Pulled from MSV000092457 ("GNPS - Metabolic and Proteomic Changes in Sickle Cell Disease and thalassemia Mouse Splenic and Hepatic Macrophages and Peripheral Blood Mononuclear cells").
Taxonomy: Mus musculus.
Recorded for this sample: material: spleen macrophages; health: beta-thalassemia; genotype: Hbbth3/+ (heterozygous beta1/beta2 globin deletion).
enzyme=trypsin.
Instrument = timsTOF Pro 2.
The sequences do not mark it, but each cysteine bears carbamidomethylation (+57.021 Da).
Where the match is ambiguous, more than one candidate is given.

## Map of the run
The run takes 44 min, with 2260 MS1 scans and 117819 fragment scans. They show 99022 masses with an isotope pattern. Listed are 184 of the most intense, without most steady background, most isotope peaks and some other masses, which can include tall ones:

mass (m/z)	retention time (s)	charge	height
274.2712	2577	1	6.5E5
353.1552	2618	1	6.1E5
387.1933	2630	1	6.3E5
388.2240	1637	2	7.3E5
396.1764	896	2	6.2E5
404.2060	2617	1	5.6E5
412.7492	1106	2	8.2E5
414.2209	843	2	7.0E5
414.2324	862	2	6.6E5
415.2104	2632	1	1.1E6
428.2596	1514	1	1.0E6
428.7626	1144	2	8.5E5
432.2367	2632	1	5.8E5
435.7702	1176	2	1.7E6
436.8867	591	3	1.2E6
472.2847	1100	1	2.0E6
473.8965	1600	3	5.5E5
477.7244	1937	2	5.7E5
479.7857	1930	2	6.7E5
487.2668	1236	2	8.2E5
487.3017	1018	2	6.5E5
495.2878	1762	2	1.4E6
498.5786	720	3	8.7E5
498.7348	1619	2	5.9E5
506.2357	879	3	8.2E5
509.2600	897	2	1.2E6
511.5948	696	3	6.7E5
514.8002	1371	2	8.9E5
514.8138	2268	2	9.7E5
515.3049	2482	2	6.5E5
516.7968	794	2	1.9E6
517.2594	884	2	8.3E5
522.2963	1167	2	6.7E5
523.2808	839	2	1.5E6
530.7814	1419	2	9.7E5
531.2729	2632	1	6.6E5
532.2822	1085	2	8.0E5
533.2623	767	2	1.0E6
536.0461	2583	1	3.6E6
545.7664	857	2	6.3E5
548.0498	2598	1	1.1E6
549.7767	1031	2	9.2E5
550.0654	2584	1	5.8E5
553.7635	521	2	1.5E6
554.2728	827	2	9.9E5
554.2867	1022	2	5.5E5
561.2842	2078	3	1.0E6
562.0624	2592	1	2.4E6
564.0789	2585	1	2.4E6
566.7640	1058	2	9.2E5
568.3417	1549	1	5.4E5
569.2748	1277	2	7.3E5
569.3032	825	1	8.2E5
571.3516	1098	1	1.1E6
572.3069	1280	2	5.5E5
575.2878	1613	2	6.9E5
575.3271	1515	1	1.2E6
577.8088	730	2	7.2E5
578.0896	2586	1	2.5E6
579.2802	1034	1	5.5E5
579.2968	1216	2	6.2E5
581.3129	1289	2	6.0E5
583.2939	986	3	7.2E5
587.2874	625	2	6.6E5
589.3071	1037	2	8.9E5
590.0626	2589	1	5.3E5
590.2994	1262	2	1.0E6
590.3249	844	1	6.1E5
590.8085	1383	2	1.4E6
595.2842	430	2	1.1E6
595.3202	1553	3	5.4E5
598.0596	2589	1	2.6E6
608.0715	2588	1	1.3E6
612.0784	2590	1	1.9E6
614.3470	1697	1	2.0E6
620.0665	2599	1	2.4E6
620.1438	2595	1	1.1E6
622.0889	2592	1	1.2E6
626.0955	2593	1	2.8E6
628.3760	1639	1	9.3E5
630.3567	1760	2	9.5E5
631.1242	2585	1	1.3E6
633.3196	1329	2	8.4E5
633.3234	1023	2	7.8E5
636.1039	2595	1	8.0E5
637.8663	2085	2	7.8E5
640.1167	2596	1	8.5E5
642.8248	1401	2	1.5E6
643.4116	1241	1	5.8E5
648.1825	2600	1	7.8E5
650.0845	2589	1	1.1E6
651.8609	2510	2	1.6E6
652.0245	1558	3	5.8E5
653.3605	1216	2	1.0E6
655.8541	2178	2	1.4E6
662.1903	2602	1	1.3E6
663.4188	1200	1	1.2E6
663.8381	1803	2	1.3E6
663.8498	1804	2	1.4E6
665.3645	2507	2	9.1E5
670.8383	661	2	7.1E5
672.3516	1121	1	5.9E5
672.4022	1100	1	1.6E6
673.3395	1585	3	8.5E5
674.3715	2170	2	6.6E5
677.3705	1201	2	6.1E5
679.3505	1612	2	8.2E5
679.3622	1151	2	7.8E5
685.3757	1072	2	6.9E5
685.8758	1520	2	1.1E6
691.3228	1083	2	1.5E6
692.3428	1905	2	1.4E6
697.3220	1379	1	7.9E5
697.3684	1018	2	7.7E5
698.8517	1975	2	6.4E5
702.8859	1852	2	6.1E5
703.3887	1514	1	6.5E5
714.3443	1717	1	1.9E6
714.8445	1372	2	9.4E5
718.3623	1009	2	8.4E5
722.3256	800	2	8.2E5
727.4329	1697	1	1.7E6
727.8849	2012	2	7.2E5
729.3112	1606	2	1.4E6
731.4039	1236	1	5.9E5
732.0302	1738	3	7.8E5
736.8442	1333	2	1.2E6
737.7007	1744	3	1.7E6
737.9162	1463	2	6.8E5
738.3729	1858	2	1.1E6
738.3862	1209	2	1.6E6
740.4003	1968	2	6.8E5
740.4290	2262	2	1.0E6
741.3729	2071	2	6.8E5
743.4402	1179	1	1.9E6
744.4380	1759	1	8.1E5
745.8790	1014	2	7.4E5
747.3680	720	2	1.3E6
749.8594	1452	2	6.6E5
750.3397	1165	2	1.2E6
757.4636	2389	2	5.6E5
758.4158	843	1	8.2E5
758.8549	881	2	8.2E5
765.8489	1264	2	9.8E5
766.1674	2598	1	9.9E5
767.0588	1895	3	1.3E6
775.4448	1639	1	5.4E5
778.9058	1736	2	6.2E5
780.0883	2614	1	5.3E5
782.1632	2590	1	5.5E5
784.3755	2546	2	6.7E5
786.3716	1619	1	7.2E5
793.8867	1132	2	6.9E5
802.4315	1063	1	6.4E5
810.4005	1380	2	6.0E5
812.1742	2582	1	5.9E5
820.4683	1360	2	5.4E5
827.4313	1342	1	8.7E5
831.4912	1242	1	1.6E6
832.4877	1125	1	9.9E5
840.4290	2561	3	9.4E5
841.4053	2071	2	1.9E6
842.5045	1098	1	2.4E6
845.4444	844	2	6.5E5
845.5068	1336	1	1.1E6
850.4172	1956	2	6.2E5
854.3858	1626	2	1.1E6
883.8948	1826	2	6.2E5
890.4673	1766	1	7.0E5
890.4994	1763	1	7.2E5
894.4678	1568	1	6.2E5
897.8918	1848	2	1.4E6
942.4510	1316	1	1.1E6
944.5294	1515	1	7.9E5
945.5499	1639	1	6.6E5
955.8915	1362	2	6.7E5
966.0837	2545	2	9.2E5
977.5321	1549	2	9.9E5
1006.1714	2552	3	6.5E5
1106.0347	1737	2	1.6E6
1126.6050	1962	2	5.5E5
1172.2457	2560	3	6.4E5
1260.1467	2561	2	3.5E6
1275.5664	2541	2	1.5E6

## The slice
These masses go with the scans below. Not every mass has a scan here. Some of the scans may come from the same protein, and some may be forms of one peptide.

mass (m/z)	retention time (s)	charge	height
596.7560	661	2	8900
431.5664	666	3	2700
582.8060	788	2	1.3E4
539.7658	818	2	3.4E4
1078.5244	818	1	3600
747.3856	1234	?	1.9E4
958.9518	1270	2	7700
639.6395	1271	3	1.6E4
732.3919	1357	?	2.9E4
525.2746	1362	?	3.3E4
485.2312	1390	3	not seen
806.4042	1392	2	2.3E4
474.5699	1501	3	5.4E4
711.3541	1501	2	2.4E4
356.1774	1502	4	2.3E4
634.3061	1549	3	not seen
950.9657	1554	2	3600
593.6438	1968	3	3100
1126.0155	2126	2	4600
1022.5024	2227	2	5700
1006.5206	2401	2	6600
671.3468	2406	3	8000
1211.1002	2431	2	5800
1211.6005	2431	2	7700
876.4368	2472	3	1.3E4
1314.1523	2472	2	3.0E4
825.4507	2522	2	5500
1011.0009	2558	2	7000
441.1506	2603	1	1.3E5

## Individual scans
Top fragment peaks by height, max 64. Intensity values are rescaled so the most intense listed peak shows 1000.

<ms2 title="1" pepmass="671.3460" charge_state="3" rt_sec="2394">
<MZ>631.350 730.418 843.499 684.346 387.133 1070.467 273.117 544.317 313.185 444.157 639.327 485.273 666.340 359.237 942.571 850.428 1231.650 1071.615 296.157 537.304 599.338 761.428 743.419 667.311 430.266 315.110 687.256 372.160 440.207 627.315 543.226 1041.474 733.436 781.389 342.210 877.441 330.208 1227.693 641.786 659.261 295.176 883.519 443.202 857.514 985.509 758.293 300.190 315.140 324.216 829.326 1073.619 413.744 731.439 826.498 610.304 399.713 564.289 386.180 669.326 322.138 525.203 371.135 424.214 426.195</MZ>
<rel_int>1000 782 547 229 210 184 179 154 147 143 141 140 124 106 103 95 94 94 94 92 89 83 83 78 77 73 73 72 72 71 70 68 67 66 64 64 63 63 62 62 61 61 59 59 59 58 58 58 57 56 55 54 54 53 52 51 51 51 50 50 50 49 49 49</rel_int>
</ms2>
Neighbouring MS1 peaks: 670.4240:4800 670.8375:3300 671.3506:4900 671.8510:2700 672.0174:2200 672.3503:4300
Interpreted peaks: 359.237 y3, 544.317 y5, 631.350 y6, 730.418 y7, 843.499 y8, 942.571 y9, 1071.615 y10, 1231.650 y11, 850.428 y16(2+), 313.185 b3, 627.315 b6, 684.346 b7, 781.389 b8, 1070.467 b10, 342.210 y3-17, 413.744 y8-17(2+), 877.441 y17-17(2+), 295.176 b3-18, 296.157 b3-17, 424.214 b5-17, 610.304 b6-17, 666.340 b7-18, 667.311 b7-17, 273.117 internal SNA, 300.190 internal LVS, 315.110 internal GPC, 386.180 internal AAGW, 387.133 internal PCE
Leading candidate: QLAAGWGPCEVLVSNALAR
ID confidence: 0.99

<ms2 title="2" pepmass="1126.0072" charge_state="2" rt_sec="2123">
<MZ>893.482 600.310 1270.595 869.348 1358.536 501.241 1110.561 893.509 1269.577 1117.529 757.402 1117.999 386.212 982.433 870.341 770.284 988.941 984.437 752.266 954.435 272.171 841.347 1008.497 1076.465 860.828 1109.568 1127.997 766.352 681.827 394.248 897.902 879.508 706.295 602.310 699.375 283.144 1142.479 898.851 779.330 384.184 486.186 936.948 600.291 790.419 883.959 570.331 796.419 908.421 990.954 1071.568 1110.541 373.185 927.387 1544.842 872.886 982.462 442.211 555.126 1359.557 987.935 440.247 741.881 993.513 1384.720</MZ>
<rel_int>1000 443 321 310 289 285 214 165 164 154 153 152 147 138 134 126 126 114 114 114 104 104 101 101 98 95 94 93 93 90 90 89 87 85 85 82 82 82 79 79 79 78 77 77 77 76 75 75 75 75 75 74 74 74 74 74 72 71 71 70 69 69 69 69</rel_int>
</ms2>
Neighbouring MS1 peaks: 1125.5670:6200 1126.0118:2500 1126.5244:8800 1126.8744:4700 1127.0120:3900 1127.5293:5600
Interpreted peaks: 272.171 y2, 386.212 y3, 501.241 y4, 600.310 y5, 699.375 y6, 796.419 y7, 893.482 y8, 1008.497 y9, 1109.568 y10, 1269.577 y11, 987.935 y16(2+), 770.284 b5, 869.348 b6, 982.433 b7, 1142.479 b8, 1358.536 b10, 752.266 b5-18, 954.435 a7
Leading candidate: YLCW[+31.9898]DVLCTDPPVVDNPR
ID confidence: 0.85

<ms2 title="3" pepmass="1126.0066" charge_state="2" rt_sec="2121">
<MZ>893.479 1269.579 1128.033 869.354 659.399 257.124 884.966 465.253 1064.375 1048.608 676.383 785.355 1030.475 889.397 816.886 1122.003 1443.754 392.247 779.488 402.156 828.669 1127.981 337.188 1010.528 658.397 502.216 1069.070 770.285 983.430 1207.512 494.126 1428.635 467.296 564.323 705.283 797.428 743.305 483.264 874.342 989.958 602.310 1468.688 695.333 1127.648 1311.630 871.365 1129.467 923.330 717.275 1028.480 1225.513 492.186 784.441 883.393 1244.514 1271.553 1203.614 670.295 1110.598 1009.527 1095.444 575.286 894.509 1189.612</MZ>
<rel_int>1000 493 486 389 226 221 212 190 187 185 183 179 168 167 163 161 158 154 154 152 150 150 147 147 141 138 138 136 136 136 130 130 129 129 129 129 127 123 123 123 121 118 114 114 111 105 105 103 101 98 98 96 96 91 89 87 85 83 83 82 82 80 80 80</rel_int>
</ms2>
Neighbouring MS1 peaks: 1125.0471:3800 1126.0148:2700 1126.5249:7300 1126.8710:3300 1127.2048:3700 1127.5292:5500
Interpreted peaks: 893.479 y8, 1269.579 y11, 770.285 b5, 869.354 b6, 1225.513 b9-18
Leading candidate: YLCW[+31.9898]DVLCTDPPVVDNPR
ID confidence: 0.35

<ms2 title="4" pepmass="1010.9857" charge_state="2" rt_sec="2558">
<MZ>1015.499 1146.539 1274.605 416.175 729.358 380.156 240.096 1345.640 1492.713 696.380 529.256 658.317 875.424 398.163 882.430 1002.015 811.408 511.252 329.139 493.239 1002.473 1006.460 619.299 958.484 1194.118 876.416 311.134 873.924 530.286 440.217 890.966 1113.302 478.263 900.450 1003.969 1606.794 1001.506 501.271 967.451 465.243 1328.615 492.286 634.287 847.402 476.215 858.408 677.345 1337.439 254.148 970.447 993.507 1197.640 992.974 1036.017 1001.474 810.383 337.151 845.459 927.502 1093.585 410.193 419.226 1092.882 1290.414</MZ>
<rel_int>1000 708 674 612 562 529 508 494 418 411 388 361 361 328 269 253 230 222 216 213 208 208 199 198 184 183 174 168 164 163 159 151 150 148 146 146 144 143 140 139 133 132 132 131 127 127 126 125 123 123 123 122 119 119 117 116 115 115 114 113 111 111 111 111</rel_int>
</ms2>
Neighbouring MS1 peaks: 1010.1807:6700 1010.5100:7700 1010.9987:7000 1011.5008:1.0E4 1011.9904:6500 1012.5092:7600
Interpreted peaks: 492.286 y4, 696.380 y6, 811.408 y7, 958.484 y8, 1015.499 y9, 1146.539 y10, 1274.605 y11, 1345.640 y12, 1492.713 y13, 882.430 y16(2+), 416.175 b4, 529.256 b5, 875.424 b8, 1006.460 b9, 1328.615 y12-17, 873.924 y16-17(2+), 240.096 b2-18, 311.134 b3-18, 398.163 b4-18, 511.252 b5-18, 658.317 b6-18, 729.358 b7-18, 858.408 b8-17, 1002.473 precursor-17(2+), 419.226 internal ASLF
Leading candidate: EQASLFAQMGFDGFFLGR
ID confidence: 0.99

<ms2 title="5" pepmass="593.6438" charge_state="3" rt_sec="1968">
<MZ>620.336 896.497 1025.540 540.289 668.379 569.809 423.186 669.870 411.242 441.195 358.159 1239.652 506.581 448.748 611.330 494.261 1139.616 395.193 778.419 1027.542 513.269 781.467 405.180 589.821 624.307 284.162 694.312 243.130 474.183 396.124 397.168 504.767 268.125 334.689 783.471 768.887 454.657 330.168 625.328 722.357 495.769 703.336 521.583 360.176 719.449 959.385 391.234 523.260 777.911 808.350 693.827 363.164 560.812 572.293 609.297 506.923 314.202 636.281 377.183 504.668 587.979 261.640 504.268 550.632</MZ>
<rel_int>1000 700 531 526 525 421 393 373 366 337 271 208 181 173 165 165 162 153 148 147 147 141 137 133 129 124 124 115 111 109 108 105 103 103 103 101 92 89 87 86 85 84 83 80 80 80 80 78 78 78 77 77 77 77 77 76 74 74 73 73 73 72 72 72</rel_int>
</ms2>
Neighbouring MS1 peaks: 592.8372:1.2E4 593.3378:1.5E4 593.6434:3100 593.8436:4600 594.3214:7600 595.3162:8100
Interpreted peaks: 411.242 y3, 540.289 y4, 668.379 y5, 334.689 y5(2+), 781.467 y6, 391.234 y6(2+), 896.497 y7, 448.748 y7(2+), 1025.540 y8, 513.269 y8(2+), 569.809 y9(2+), 669.870 y11(2+), 777.911 y13(2+), 441.195 b4, 1239.652 b11, 620.336 b11(2+), 523.260 y4-17, 261.640 y4-18(2+), 504.268 y8-18(2+), 504.767 y8-17(2+), 560.812 y9-18(2+), 768.887 y13-18(2+), 423.186 b4-18, 611.330 b11-18(2+), 587.979 precursor-17(3+), 358.159 internal LED
Leading candidate: [-18.0106]-ELDTVTLEDIKEHVR
ID confidence: 0.65

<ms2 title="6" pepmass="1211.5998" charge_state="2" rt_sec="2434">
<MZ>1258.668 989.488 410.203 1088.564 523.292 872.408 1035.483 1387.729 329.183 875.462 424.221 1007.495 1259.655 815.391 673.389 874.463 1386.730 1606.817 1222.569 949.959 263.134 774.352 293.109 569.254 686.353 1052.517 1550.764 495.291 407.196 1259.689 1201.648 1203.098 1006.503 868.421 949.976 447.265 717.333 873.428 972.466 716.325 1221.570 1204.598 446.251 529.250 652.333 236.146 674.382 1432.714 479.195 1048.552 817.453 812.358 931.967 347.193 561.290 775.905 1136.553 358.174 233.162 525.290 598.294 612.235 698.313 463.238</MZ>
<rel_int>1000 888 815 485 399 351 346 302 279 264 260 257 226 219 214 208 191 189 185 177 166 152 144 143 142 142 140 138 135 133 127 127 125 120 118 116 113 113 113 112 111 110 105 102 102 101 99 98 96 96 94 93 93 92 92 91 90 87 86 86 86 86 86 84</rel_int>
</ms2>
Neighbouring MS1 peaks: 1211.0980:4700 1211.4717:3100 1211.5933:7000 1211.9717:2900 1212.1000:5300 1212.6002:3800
Interpreted peaks: 347.193 y3, 673.389 y6, 817.453 y8, 874.463 y9, 989.488 y10, 1088.564 y11, 1201.648 y12, 1258.668 y13, 1386.730 y14, 1606.817 y16, 868.421 y17(2+), 949.959 y18(2+), 1006.503 y19(2+), 263.134 b2, 410.203 b3, 523.292 b4, 686.353 b5, 815.391 b6, 872.408 b7, 1035.483 b8, 1432.714 b12, 329.183 y3-18, 972.466 y10-17, 424.221 internal YFI, 875.462 y9+i, 1387.729 y14+i
Leading candidate: VYFIYEGYQGLVDGGSNIVEAK at M+1
ID confidence: 0.90

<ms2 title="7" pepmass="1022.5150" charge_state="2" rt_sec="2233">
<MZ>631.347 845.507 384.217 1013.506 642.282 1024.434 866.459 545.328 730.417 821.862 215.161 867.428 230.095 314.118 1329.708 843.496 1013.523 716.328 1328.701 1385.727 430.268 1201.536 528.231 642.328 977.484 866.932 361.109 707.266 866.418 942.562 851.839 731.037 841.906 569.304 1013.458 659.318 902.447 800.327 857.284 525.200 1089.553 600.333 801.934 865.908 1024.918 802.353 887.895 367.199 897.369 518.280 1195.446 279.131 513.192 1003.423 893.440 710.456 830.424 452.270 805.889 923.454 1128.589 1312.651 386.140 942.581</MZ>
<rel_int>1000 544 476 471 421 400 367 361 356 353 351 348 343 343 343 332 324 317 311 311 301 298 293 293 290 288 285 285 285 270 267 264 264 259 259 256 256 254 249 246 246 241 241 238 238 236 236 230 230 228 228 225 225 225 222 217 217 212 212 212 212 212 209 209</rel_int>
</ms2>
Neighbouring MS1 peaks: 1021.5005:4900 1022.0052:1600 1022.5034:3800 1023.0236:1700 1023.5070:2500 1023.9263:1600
Interpreted peaks: 631.347 y6, 730.417 y7, 843.496 y8, 942.581 y9, 1328.701 y12, 1385.727 y13, 866.418 y16(2+), 384.217 b4, 659.318 b6, 716.328 b7, 1201.536 b11, 893.440 y17-17(2+), 367.199 b4-17, 642.282 b6-17, 1013.506 precursor-18(2+), 1329.708 y12+i
Leading candidate: QLAAGW[+31.9898]GPCEVLVSNALAR
ID confidence: 0.40

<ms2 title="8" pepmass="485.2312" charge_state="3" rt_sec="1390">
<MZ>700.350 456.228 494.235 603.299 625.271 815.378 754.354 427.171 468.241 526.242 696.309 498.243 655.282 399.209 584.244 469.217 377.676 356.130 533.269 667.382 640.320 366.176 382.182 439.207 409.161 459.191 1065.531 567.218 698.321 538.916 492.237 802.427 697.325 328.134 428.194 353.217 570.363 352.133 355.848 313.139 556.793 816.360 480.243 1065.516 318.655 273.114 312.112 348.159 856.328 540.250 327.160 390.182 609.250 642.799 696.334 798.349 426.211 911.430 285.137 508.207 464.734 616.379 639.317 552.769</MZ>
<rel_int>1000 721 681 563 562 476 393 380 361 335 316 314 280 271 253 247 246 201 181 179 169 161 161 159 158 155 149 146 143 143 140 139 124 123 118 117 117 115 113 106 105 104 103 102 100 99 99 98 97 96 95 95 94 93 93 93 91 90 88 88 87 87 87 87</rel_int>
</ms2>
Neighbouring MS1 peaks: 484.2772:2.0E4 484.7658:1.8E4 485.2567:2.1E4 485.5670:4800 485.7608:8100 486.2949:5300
Interpreted peaks: 399.209 y3, 456.228 y4, 603.299 y5, 700.350 y6, 815.378 y7, 464.734 y8(2+), 1065.516 y9, 533.269 y9(2+), 355.848 y9(3+), 526.242 b4, 639.317 b5, 754.354 b6, 377.676 b6(2+), 426.211 b7(2+), 382.182 y3-17, 439.207 y4-17, 798.349 y7-17, 911.430 y8-17, 498.243 a4, 366.176 internal HID, 427.171 internal AW[+31.9898]H, 469.217 internal W[+31.9898]HI, 584.244 internal W[+31.9898]HID
Leading candidate: VAW[+31.9898]HIDPFGHSR
ID confidence: 0.85

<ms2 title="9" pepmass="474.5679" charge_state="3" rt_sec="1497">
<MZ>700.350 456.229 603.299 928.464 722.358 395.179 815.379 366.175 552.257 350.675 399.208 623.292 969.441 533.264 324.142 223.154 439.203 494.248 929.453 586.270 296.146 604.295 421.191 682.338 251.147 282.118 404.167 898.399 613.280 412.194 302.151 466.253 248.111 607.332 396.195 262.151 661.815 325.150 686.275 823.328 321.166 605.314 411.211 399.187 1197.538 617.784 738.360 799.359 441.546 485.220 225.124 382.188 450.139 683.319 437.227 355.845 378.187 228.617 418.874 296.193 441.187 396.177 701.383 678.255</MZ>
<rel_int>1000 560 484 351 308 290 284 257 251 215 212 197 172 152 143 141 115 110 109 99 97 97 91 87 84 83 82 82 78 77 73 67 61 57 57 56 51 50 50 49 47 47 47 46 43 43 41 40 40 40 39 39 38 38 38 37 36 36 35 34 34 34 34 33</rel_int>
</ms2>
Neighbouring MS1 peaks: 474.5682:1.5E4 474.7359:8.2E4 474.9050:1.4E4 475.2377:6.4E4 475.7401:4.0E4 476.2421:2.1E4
Compared with scan 8, this peptide measures about 31.99 Da lighter. Shared peaks include scan 8's y3, y4, y5, y6, y7, y9(2+) and y9(3+). Shifted by that mass: scan 8's b4 to 494.248, b5 to 607.332, b6 to 722.358.
Interpreted peaks: 262.151 y2, 399.208 y3, 456.229 y4, 228.617 y4(2+), 603.299 y5, 302.151 y5(2+), 700.350 y6, 350.675 y6(2+), 815.379 y7, 928.464 y8, 533.264 y9(2+), 355.845 y9(3+), 661.815 y11(2+), 441.546 y11(3+), 494.248 b4, 607.332 b5, 722.358 b6, 382.188 y3-17, 439.203 y4-17, 586.270 y5-17, 682.338 y6-18, 683.319 y6-17, 399.187 y7-18(2+), 617.784 y10-17(2+), 466.253 a4, 223.154 internal HI-28, 251.147 internal HI, 282.118 internal GHS, 324.142 internal WH, 366.175 internal HID, 395.179 internal AWH, 437.227 internal WHI, 552.257 internal WHID
Leading candidate: VAWHIDPFGHSR
ID confidence: 0.99

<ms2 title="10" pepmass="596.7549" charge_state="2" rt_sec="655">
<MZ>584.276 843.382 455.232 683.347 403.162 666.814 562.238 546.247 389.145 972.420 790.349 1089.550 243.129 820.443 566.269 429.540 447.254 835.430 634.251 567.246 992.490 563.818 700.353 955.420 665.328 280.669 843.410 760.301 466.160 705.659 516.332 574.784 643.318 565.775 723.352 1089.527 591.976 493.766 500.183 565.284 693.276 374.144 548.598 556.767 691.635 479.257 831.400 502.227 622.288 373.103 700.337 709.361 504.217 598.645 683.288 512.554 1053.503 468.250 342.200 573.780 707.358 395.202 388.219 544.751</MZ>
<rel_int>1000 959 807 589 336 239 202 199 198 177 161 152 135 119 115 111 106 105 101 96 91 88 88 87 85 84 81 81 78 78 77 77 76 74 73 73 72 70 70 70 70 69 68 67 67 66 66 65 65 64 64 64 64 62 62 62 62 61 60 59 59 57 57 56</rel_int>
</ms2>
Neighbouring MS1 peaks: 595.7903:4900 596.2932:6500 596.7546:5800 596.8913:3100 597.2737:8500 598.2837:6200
Interpreted peaks: 562.238 y4, 790.349 y6, 243.129 b2, 403.162 b3, 502.227 b4
Leading candidate: LECVEP[+15.9949]NCR
ID confidence: 0.40

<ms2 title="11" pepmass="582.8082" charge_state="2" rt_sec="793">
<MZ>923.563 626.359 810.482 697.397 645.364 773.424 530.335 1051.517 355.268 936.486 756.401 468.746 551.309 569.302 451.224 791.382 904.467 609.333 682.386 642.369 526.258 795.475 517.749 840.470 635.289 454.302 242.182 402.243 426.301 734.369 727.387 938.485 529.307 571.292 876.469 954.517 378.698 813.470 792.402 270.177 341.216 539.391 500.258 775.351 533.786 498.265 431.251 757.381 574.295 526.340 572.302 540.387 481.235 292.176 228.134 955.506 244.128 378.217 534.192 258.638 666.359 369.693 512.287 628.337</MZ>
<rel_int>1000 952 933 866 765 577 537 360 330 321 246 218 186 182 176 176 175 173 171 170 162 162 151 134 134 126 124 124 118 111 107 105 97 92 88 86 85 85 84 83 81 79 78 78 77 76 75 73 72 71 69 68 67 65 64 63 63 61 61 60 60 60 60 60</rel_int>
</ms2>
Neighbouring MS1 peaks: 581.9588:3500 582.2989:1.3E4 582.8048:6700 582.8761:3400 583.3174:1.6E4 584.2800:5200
Interpreted peaks: 402.243 y3, 530.335 y4, 645.364 y5, 773.424 y6, 936.486 y7, 468.746 y7(2+), 1051.517 y8, 526.258 y8(2+), 628.337 y5-17, 756.401 y6-17, 378.698 y6-17(2+), 517.749 y8-17(2+), 574.295 precursor-17(2+)
Leading candidate: IDYQDKLNR
ID confidence: 0.99
Further peaks fit a co-eluting peptide: IKIIAPPERK, charge 2, m/z 582.87; its peaks: 355.268 b3, 529.307 y4, 539.391 b5, 626.359 y5, 697.397 y6, 810.482 y7, 923.563 y8

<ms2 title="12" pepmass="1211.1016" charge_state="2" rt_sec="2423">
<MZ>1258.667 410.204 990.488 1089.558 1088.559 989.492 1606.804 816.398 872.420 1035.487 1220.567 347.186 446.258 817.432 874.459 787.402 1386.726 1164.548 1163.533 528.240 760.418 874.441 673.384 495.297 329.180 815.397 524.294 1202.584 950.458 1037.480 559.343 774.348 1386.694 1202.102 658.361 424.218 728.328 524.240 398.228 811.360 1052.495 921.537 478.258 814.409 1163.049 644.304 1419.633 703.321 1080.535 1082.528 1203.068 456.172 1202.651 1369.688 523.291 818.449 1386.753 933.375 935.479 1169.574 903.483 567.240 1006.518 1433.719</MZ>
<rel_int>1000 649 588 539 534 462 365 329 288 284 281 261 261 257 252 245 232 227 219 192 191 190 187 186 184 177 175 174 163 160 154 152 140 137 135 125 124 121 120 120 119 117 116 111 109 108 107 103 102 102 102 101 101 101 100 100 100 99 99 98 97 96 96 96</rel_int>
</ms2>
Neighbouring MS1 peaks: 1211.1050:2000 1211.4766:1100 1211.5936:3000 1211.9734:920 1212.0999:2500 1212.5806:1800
Interpreted peaks: 347.186 y3, 446.258 y4, 559.343 y5, 673.384 y6, 760.418 y7, 817.432 y8, 874.459 y9, 989.492 y10, 1088.559 y11, 1258.667 y13, 1386.726 y14, 1606.804 y16, 1006.518 y19(2+), 410.204 b3, 523.291 b4, 815.397 b6, 872.420 b7, 1035.487 b8, 1163.533 b9, 1220.567 b10, 329.180 y3-18, 1369.688 y14-17, 495.297 a4, 787.402 a6, 1202.102 precursor-18(2+), 1202.584 precursor-17(2+), 1089.558 y11+i
Leading candidate: VYFIYEGYQGLVDGGSNIVEAK
ID confidence: 0.99

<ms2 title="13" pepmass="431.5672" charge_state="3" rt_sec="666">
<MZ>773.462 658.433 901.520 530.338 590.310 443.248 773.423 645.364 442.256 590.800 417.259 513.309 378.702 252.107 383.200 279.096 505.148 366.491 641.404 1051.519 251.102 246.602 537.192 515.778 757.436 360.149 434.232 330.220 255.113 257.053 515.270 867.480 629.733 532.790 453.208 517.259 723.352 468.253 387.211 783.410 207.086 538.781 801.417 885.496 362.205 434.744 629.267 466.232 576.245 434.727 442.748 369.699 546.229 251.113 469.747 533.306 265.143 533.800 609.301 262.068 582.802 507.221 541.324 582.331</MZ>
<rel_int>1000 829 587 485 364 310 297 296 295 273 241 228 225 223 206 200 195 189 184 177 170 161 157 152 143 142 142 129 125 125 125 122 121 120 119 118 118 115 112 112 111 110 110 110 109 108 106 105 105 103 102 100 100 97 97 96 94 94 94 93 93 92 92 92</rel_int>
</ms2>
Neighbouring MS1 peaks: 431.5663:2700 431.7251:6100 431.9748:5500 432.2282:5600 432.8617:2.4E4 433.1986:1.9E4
Against scan 11, this peptide measures about 128.08 Da heavier. Shifted by that mass, divided by the ion's charge: scan 11's y6 to 901.520 (y7 here), y7(2+) to 532.790 (y8(2+) here), y8(2+) to 590.310 (y9(2+) here).
Interpreted peaks: 417.259 y3, 530.338 y4, 658.433 y5, 773.462 y6, 901.520 y7, 532.790 y8(2+), 590.310 y9(2+), 513.309 y4-17, 641.404 y5-17, 442.256 y7-18(2+), 442.748 y7-17(2+)
Leading candidate: IDYQDKLNRK
ID confidence: 0.99

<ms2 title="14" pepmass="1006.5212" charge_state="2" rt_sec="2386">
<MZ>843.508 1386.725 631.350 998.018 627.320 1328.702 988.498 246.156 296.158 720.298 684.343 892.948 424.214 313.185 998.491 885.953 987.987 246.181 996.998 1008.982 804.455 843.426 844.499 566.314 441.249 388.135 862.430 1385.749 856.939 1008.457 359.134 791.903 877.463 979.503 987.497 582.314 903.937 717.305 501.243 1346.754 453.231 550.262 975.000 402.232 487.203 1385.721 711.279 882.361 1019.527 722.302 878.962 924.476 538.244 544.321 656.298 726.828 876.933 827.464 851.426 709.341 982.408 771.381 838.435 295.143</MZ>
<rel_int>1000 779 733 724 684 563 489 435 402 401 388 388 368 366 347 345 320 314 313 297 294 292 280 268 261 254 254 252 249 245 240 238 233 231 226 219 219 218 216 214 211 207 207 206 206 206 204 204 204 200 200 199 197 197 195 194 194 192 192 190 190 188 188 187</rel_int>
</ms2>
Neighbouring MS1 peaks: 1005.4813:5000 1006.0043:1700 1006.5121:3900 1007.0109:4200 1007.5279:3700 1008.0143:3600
Same neutral mass as scan 1, in a different charge state and at about the same time. Shared peaks include scan 1's b3, b6, b7, y5, y6 and y8.
Interpreted peaks: 246.156 y2, 544.321 y5, 631.350 y6, 843.508 y8, 1328.702 y12, 1385.721 y13, 885.953 y17(2+), 313.185 b3, 441.249 b5, 627.320 b6, 684.343 b7, 876.933 y17-18(2+), 296.158 b3-17, 424.214 b5-17, 998.018 precursor-17(2+)
Leading candidate: QLAAGWGPCEVLVSNALAR
ID confidence: 0.99

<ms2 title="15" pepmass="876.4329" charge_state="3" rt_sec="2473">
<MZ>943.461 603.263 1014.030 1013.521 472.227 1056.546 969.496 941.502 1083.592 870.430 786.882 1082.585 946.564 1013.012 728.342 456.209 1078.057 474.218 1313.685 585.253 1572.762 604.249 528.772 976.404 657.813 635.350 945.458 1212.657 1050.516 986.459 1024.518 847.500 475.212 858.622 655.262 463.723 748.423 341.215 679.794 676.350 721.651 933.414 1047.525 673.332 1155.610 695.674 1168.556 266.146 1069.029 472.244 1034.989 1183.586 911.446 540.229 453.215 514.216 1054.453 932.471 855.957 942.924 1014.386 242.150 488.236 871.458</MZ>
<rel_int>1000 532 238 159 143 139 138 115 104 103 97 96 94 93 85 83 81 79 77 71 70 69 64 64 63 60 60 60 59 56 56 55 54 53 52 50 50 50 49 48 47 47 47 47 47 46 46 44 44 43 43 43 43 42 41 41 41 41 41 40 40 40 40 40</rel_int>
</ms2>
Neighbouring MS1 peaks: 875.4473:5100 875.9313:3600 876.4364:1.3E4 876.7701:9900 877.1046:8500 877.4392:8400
Interpreted peaks: 341.215 y3, 943.461 y8, 472.227 y8(2+), 1056.546 y9, 528.772 y9(2+), 1155.610 y10, 1212.657 y11, 1313.685 y12, 1013.012 y19(2+), 474.218 b5, 603.263 b6, 1054.453 b11, 463.723 y8-17(2+), 871.458 y16-18(2+), 1069.029 y20-17(2+), 456.209 b5-18, 585.253 b6-18, 870.430 precursor-18(3+), 266.146 internal PPA, 1013.521 y19(2+)+i, 1014.030 y19(2+)+2i
Leading candidate: ASDSLEPPAADLFTGVLPNNYNPPK
ID confidence: 0.90

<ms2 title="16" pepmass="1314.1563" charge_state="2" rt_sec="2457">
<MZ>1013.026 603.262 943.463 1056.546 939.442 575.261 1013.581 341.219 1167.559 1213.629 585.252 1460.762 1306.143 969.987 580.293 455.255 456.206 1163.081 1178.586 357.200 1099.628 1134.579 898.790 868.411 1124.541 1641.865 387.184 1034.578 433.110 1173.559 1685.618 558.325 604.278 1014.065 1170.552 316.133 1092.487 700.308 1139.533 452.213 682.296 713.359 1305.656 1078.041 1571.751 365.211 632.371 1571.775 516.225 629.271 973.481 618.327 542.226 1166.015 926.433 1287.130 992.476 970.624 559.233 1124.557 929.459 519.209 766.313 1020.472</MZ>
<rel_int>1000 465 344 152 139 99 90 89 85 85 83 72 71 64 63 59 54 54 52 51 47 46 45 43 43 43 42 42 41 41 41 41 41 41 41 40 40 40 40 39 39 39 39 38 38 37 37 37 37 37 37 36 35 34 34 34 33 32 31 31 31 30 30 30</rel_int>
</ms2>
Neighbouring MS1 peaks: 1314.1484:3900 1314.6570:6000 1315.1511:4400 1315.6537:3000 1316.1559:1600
The same neutral mass as scan 15, at another charge and at about the same time. The peaks in common include scan 15's b6, y3, y8, y9 and y19(2+).
Interpreted peaks: 341.219 y3, 455.255 y4, 618.327 y5, 943.463 y8, 1056.546 y9, 1460.762 y13, 1013.026 y19(2+), 603.262 b6, 700.308 b7, 868.411 b9, 939.442 b10, 1167.559 b12, 1571.751 b16, 926.433 y8-17, 456.206 b5-18, 585.252 b6-18, 682.296 b7-18, 1305.656 precursor-17(2+), 452.213 internal PPAAD
Leading candidate: ASDSLEPPAADLFTGVLPNNYNPPK
ID confidence: 0.90

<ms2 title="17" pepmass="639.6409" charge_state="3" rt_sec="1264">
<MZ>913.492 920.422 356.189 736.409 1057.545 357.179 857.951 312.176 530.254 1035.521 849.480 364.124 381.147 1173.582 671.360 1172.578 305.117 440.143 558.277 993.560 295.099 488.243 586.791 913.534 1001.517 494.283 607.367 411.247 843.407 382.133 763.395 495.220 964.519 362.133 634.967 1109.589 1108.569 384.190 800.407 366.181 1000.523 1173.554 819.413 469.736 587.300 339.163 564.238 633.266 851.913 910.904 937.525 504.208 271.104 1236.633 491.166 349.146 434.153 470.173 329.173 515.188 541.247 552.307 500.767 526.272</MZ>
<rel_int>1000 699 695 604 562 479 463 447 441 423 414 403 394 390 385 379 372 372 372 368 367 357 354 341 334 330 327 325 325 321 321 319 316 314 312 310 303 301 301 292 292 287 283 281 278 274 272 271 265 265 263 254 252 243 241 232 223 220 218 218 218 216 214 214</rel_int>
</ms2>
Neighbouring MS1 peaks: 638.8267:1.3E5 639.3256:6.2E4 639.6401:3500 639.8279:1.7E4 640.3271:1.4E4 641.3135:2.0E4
Interpreted peaks: 312.176 y2, 411.247 y3, 558.277 y4, 671.360 y5, 800.407 y6, 913.492 y7, 1000.523 y8, 500.767 y8(2+), 1057.545 y9, 1172.578 y10, 586.791 y10(2+), 504.208 b6, 494.283 y4-64, 541.247 y4-17, 607.367 y5-64, 736.409 y6-64, 1108.569 y10-64, 1236.633 y11-64, 357.179 internal LQD, 1001.517 y8+i, 1173.582 y10+i
Leading candidate: SQGGSSLQDGSLELM[+15.9949]VHR
ID confidence: 0.99

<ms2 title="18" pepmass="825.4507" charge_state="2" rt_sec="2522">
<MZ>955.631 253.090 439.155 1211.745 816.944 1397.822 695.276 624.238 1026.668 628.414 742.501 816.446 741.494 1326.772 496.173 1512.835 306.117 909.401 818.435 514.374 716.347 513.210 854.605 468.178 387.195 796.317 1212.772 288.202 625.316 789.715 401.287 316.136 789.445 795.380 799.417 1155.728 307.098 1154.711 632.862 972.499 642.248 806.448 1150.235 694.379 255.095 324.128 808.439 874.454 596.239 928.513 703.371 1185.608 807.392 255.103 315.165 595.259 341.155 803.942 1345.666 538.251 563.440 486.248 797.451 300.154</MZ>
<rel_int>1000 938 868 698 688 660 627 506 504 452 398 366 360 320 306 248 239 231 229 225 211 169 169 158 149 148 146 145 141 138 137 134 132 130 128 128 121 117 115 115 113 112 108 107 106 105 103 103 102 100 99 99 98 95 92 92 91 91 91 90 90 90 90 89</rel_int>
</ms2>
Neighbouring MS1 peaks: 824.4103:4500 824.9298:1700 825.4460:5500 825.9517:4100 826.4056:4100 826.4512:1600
Interpreted peaks: 288.202 y2, 401.287 y3, 514.374 y4, 628.414 y5, 741.494 y6, 955.631 y8, 1026.668 y9, 1154.711 y10, 1211.745 y11, 1326.772 y12, 1397.822 y13, 1512.835 y14, 253.090 b2, 324.128 b3, 439.155 b4, 496.173 b5, 624.238 b6, 695.276 b7, 796.317 b8, 909.401 b9, 625.316 b12(2+), 306.117 b3-18, 1345.666 b13-17, 596.239 a6, 816.446 precursor-18(2+), 816.944 precursor-17(2+)
Leading candidate: HDADGQATLLNLLLR
ID confidence: 0.99

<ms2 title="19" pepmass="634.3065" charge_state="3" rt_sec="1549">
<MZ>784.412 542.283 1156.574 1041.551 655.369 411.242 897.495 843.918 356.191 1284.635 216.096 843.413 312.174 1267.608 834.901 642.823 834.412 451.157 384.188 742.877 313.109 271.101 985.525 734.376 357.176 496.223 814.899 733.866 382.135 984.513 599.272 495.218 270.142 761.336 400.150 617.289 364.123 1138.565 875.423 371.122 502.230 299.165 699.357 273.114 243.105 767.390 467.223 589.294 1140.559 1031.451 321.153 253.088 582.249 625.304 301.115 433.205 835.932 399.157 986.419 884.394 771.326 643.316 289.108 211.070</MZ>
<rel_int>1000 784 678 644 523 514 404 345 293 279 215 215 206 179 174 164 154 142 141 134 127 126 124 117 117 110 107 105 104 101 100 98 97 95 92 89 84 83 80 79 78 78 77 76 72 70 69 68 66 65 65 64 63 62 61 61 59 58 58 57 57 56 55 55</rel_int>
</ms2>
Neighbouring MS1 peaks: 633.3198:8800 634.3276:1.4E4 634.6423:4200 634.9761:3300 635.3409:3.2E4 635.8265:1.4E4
Compared with scan 17, this peptide measures about 16.00 Da lighter. The peaks in common include that scan's y2 and y3. Shifted by that mass: that scan's y4 to 542.283, y5 to 655.369, y6 to 784.412, y7 to 897.495, y8 to 984.513.
Interpreted peaks: 312.174 y2, 411.242 y3, 542.283 y4, 655.369 y5, 784.412 y6, 897.495 y7, 984.513 y8, 1041.551 y9, 1156.574 y10, 1284.635 y11, 642.823 y11(2+), 699.357 y12(2+), 742.877 y13(2+), 814.899 y15(2+), 843.413 y16(2+), 216.096 b2, 617.289 b7, 767.390 y6-17, 1138.565 y10-18, 1267.608 y11-17, 733.866 y13-18(2+), 734.376 y13-17(2+), 834.412 y16-18(2+), 834.901 y16-17(2+), 313.109 b4-17, 399.157 b5-18, 400.150 b5-17, 599.272 b7-18, 986.419 b11-18, 589.294 a7, 301.115 internal QDG, 357.176 internal LQD, 843.918 y16(2+)+i, 985.525 y8+i
Leading candidate: SQGGSSLQDGSLELMVHR
ID confidence: 0.99

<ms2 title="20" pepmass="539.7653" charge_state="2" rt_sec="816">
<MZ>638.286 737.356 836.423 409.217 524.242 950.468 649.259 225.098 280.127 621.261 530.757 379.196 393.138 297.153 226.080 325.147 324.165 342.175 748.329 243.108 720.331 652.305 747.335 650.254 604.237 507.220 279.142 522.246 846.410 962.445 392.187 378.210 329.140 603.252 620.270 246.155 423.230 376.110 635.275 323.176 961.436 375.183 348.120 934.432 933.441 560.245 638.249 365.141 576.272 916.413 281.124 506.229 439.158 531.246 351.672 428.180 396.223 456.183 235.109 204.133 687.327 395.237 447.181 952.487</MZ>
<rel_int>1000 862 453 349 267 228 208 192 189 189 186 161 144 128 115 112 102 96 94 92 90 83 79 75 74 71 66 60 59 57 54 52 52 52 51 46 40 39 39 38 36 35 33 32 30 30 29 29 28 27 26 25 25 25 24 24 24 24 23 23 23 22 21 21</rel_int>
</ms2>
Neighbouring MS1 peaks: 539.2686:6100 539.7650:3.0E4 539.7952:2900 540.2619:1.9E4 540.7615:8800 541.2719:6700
Interpreted peaks: 246.155 y2, 409.217 y3, 524.242 y4, 638.286 y5, 737.356 y6, 836.423 y7, 950.468 y8, 243.108 b2, 342.175 b3, 392.187 y3-17, 506.229 y4-18, 507.220 y4-17, 620.270 y5-18, 621.261 y5-17, 720.331 y6-17, 933.441 y8-17, 225.098 b2-18, 226.080 b2-17, 324.165 b3-18, 325.147 b3-17, 423.230 b4-18, 652.305 b6-18, 530.757 precursor-18(2+), 531.246 precursor-17(2+), 235.109 internal YA, 393.138 internal NDY
Leading candidate: QNVVNDYAR
ID confidence: 0.99

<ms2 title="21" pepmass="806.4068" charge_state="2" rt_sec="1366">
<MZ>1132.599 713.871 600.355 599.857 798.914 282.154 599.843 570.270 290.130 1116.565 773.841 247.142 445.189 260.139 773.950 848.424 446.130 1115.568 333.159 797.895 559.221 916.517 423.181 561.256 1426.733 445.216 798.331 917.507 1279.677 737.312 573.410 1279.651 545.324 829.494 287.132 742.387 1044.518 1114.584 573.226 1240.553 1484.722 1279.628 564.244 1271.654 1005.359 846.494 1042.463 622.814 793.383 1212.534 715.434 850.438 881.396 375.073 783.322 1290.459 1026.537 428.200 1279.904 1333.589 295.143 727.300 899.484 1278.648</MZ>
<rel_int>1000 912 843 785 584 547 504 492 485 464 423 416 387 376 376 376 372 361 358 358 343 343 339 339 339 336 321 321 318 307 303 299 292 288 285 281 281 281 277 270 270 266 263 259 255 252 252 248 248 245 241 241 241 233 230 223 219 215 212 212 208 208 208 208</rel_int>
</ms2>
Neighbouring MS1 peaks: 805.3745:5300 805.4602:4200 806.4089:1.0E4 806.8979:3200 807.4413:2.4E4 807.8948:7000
Interpreted peaks: 715.434 y6, 829.494 y7, 916.517 y8, 1132.599 y10, 1279.677 y11, 1426.733 y12, 713.871 y12(2+), 333.159 b3, 783.322 b7, 899.484 y8-17, 1114.584 y10-18, 1115.568 y10-17, 564.244 b5-17, 797.895 precursor-17(2+), 1116.565 y10-17+i
Leading candidate: GQFFTDSNGREILK
ID confidence: 0.90

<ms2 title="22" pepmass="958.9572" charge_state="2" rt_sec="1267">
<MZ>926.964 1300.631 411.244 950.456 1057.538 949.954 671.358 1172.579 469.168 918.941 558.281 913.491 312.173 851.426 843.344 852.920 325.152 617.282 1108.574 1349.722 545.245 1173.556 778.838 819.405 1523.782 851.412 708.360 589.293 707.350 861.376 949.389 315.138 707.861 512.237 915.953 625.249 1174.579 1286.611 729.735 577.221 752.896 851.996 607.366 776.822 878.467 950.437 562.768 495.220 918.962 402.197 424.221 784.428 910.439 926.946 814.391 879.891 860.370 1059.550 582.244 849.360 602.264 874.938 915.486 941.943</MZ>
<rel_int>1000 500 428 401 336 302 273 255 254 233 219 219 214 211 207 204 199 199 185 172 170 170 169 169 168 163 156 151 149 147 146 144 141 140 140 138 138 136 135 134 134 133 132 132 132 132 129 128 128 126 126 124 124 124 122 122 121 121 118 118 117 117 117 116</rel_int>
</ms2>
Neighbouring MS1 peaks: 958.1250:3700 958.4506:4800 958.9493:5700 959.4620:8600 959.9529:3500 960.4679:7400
The same neutral mass as scan 17, in a different charge state and at about the same time. Recurring here: scan 17's y2, y3, y4, y5, y7, y9 and y10.
Interpreted peaks: 312.173 y2, 411.244 y3, 558.281 y4, 671.358 y5, 913.491 y7, 1057.538 y9, 1172.579 y10, 1300.631 y11, 707.350 y12(2+), 851.412 y16(2+), 617.282 b7, 860.370 b9, 607.366 y5-64, 1108.574 y10-64, 1523.782 y14-64, 814.391 y15-17(2+), 843.344 b9-17, 589.293 a7, 949.954 precursor-18(2+), 950.456 precursor-17(2+)
Leading candidate: SQGGSSLQDGSLELM[+15.9949]VHR
ID confidence: 0.99

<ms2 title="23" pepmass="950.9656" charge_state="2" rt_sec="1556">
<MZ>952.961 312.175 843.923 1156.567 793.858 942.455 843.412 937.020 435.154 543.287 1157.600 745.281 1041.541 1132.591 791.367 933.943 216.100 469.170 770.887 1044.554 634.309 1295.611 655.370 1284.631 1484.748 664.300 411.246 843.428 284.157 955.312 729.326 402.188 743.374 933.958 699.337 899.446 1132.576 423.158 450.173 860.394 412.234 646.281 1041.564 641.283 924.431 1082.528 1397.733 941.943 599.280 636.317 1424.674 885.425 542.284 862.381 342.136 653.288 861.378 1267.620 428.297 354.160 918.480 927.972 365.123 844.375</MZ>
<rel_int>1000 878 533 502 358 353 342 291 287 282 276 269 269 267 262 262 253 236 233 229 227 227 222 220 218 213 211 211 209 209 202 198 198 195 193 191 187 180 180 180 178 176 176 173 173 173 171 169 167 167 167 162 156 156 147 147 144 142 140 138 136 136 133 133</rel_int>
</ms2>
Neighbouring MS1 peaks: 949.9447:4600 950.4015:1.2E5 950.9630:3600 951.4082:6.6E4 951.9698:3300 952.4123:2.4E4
Same neutral mass as scan 19, in a different charge state and at about the same time. The peaks in common include scan 19's y2, y3, y4, y5, y9, y10, y11 and y16(2+).
Interpreted peaks: 312.175 y2, 411.246 y3, 542.284 y4, 655.370 y5, 1041.541 y9, 1156.567 y10, 1284.631 y11, 1397.733 y12, 1484.748 y13, 843.412 y16(2+), 216.100 b2, 1267.620 y11-17, 634.309 y11-17(2+), 599.280 b7-18, 941.943 precursor-18(2+), 942.455 precursor-17(2+)
Leading candidate: SQGGSSLQDGSLELMVHR
ID confidence: 0.99

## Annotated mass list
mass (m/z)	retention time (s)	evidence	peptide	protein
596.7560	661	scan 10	LECVEP[+15.9949]NCR (only a guess)	Rpl36a, if the peptide is right
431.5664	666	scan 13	IDYQDKLNRK	Man2b1
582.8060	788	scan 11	IDYQDKLNR	Man2b1
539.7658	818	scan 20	QNVVNDYAR	Man2b1
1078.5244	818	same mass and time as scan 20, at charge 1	QNVVNDYAR	Man2b1
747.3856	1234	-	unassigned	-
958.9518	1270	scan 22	SQGGSSLQDGSLELM[+15.9949]VHR	Man2b1
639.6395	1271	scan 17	SQGGSSLQDGSLELM[+15.9949]VHR	Man2b1
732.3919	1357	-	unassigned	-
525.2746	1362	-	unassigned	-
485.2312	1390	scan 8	VAW[+31.9898]HIDPFGHSR	Man2b1
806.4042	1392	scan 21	GQFFTDSNGREILK	Man2b1
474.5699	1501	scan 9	VAWHIDPFGHSR	Man2b1
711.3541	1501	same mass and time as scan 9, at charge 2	VAWHIDPFGHSR	Man2b1
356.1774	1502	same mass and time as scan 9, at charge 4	VAWHIDPFGHSR	Man2b1
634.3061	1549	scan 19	SQGGSSLQDGSLELMVHR	Man2b1
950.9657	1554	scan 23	SQGGSSLQDGSLELMVHR	Man2b1
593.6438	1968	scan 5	[-18.0106]-ELDTVTLEDIKEHVR (uncertain)	Psmd3, if the peptide is right
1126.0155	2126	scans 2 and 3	YLCW[+31.9898]DVLCTDPPVVDNPR	Man2b1
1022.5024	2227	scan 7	QLAAGW[+31.9898]GPCEVLVSNALAR (only a guess)	Man2b1, if the peptide is right
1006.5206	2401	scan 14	QLAAGWGPCEVLVSNALAR	Man2b1
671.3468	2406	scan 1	QLAAGWGPCEVLVSNALAR	Man2b1
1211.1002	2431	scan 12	VYFIYEGYQGLVDGGSNIVEAK	Pfkp
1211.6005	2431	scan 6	VYFIYEGYQGLVDGGSNIVEAK at M+1	Pfkp
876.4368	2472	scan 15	ASDSLEPPAADLFTGVLPNNYNPPK	Man2b1
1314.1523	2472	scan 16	ASDSLEPPAADLFTGVLPNNYNPPK	Man2b1
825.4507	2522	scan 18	HDADGQATLLNLLLR	Psmd3
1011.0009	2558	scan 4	EQASLFAQMGFDGFFLGR	Man2b1
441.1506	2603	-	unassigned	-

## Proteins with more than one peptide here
- Scans 1, 2, 4, 8, 9, 11, 13, 14, 15, 16, 17, 19, 20, 21, 22 and 23: 10 peptides of Lysosomal alpha-mannosidase (Man2b1, O09159). These scans cover residues 191-230, 241-283, 455-482, 742-755 and 799-816 of its 1013 residues. Scans 3 and 7 may belong here too.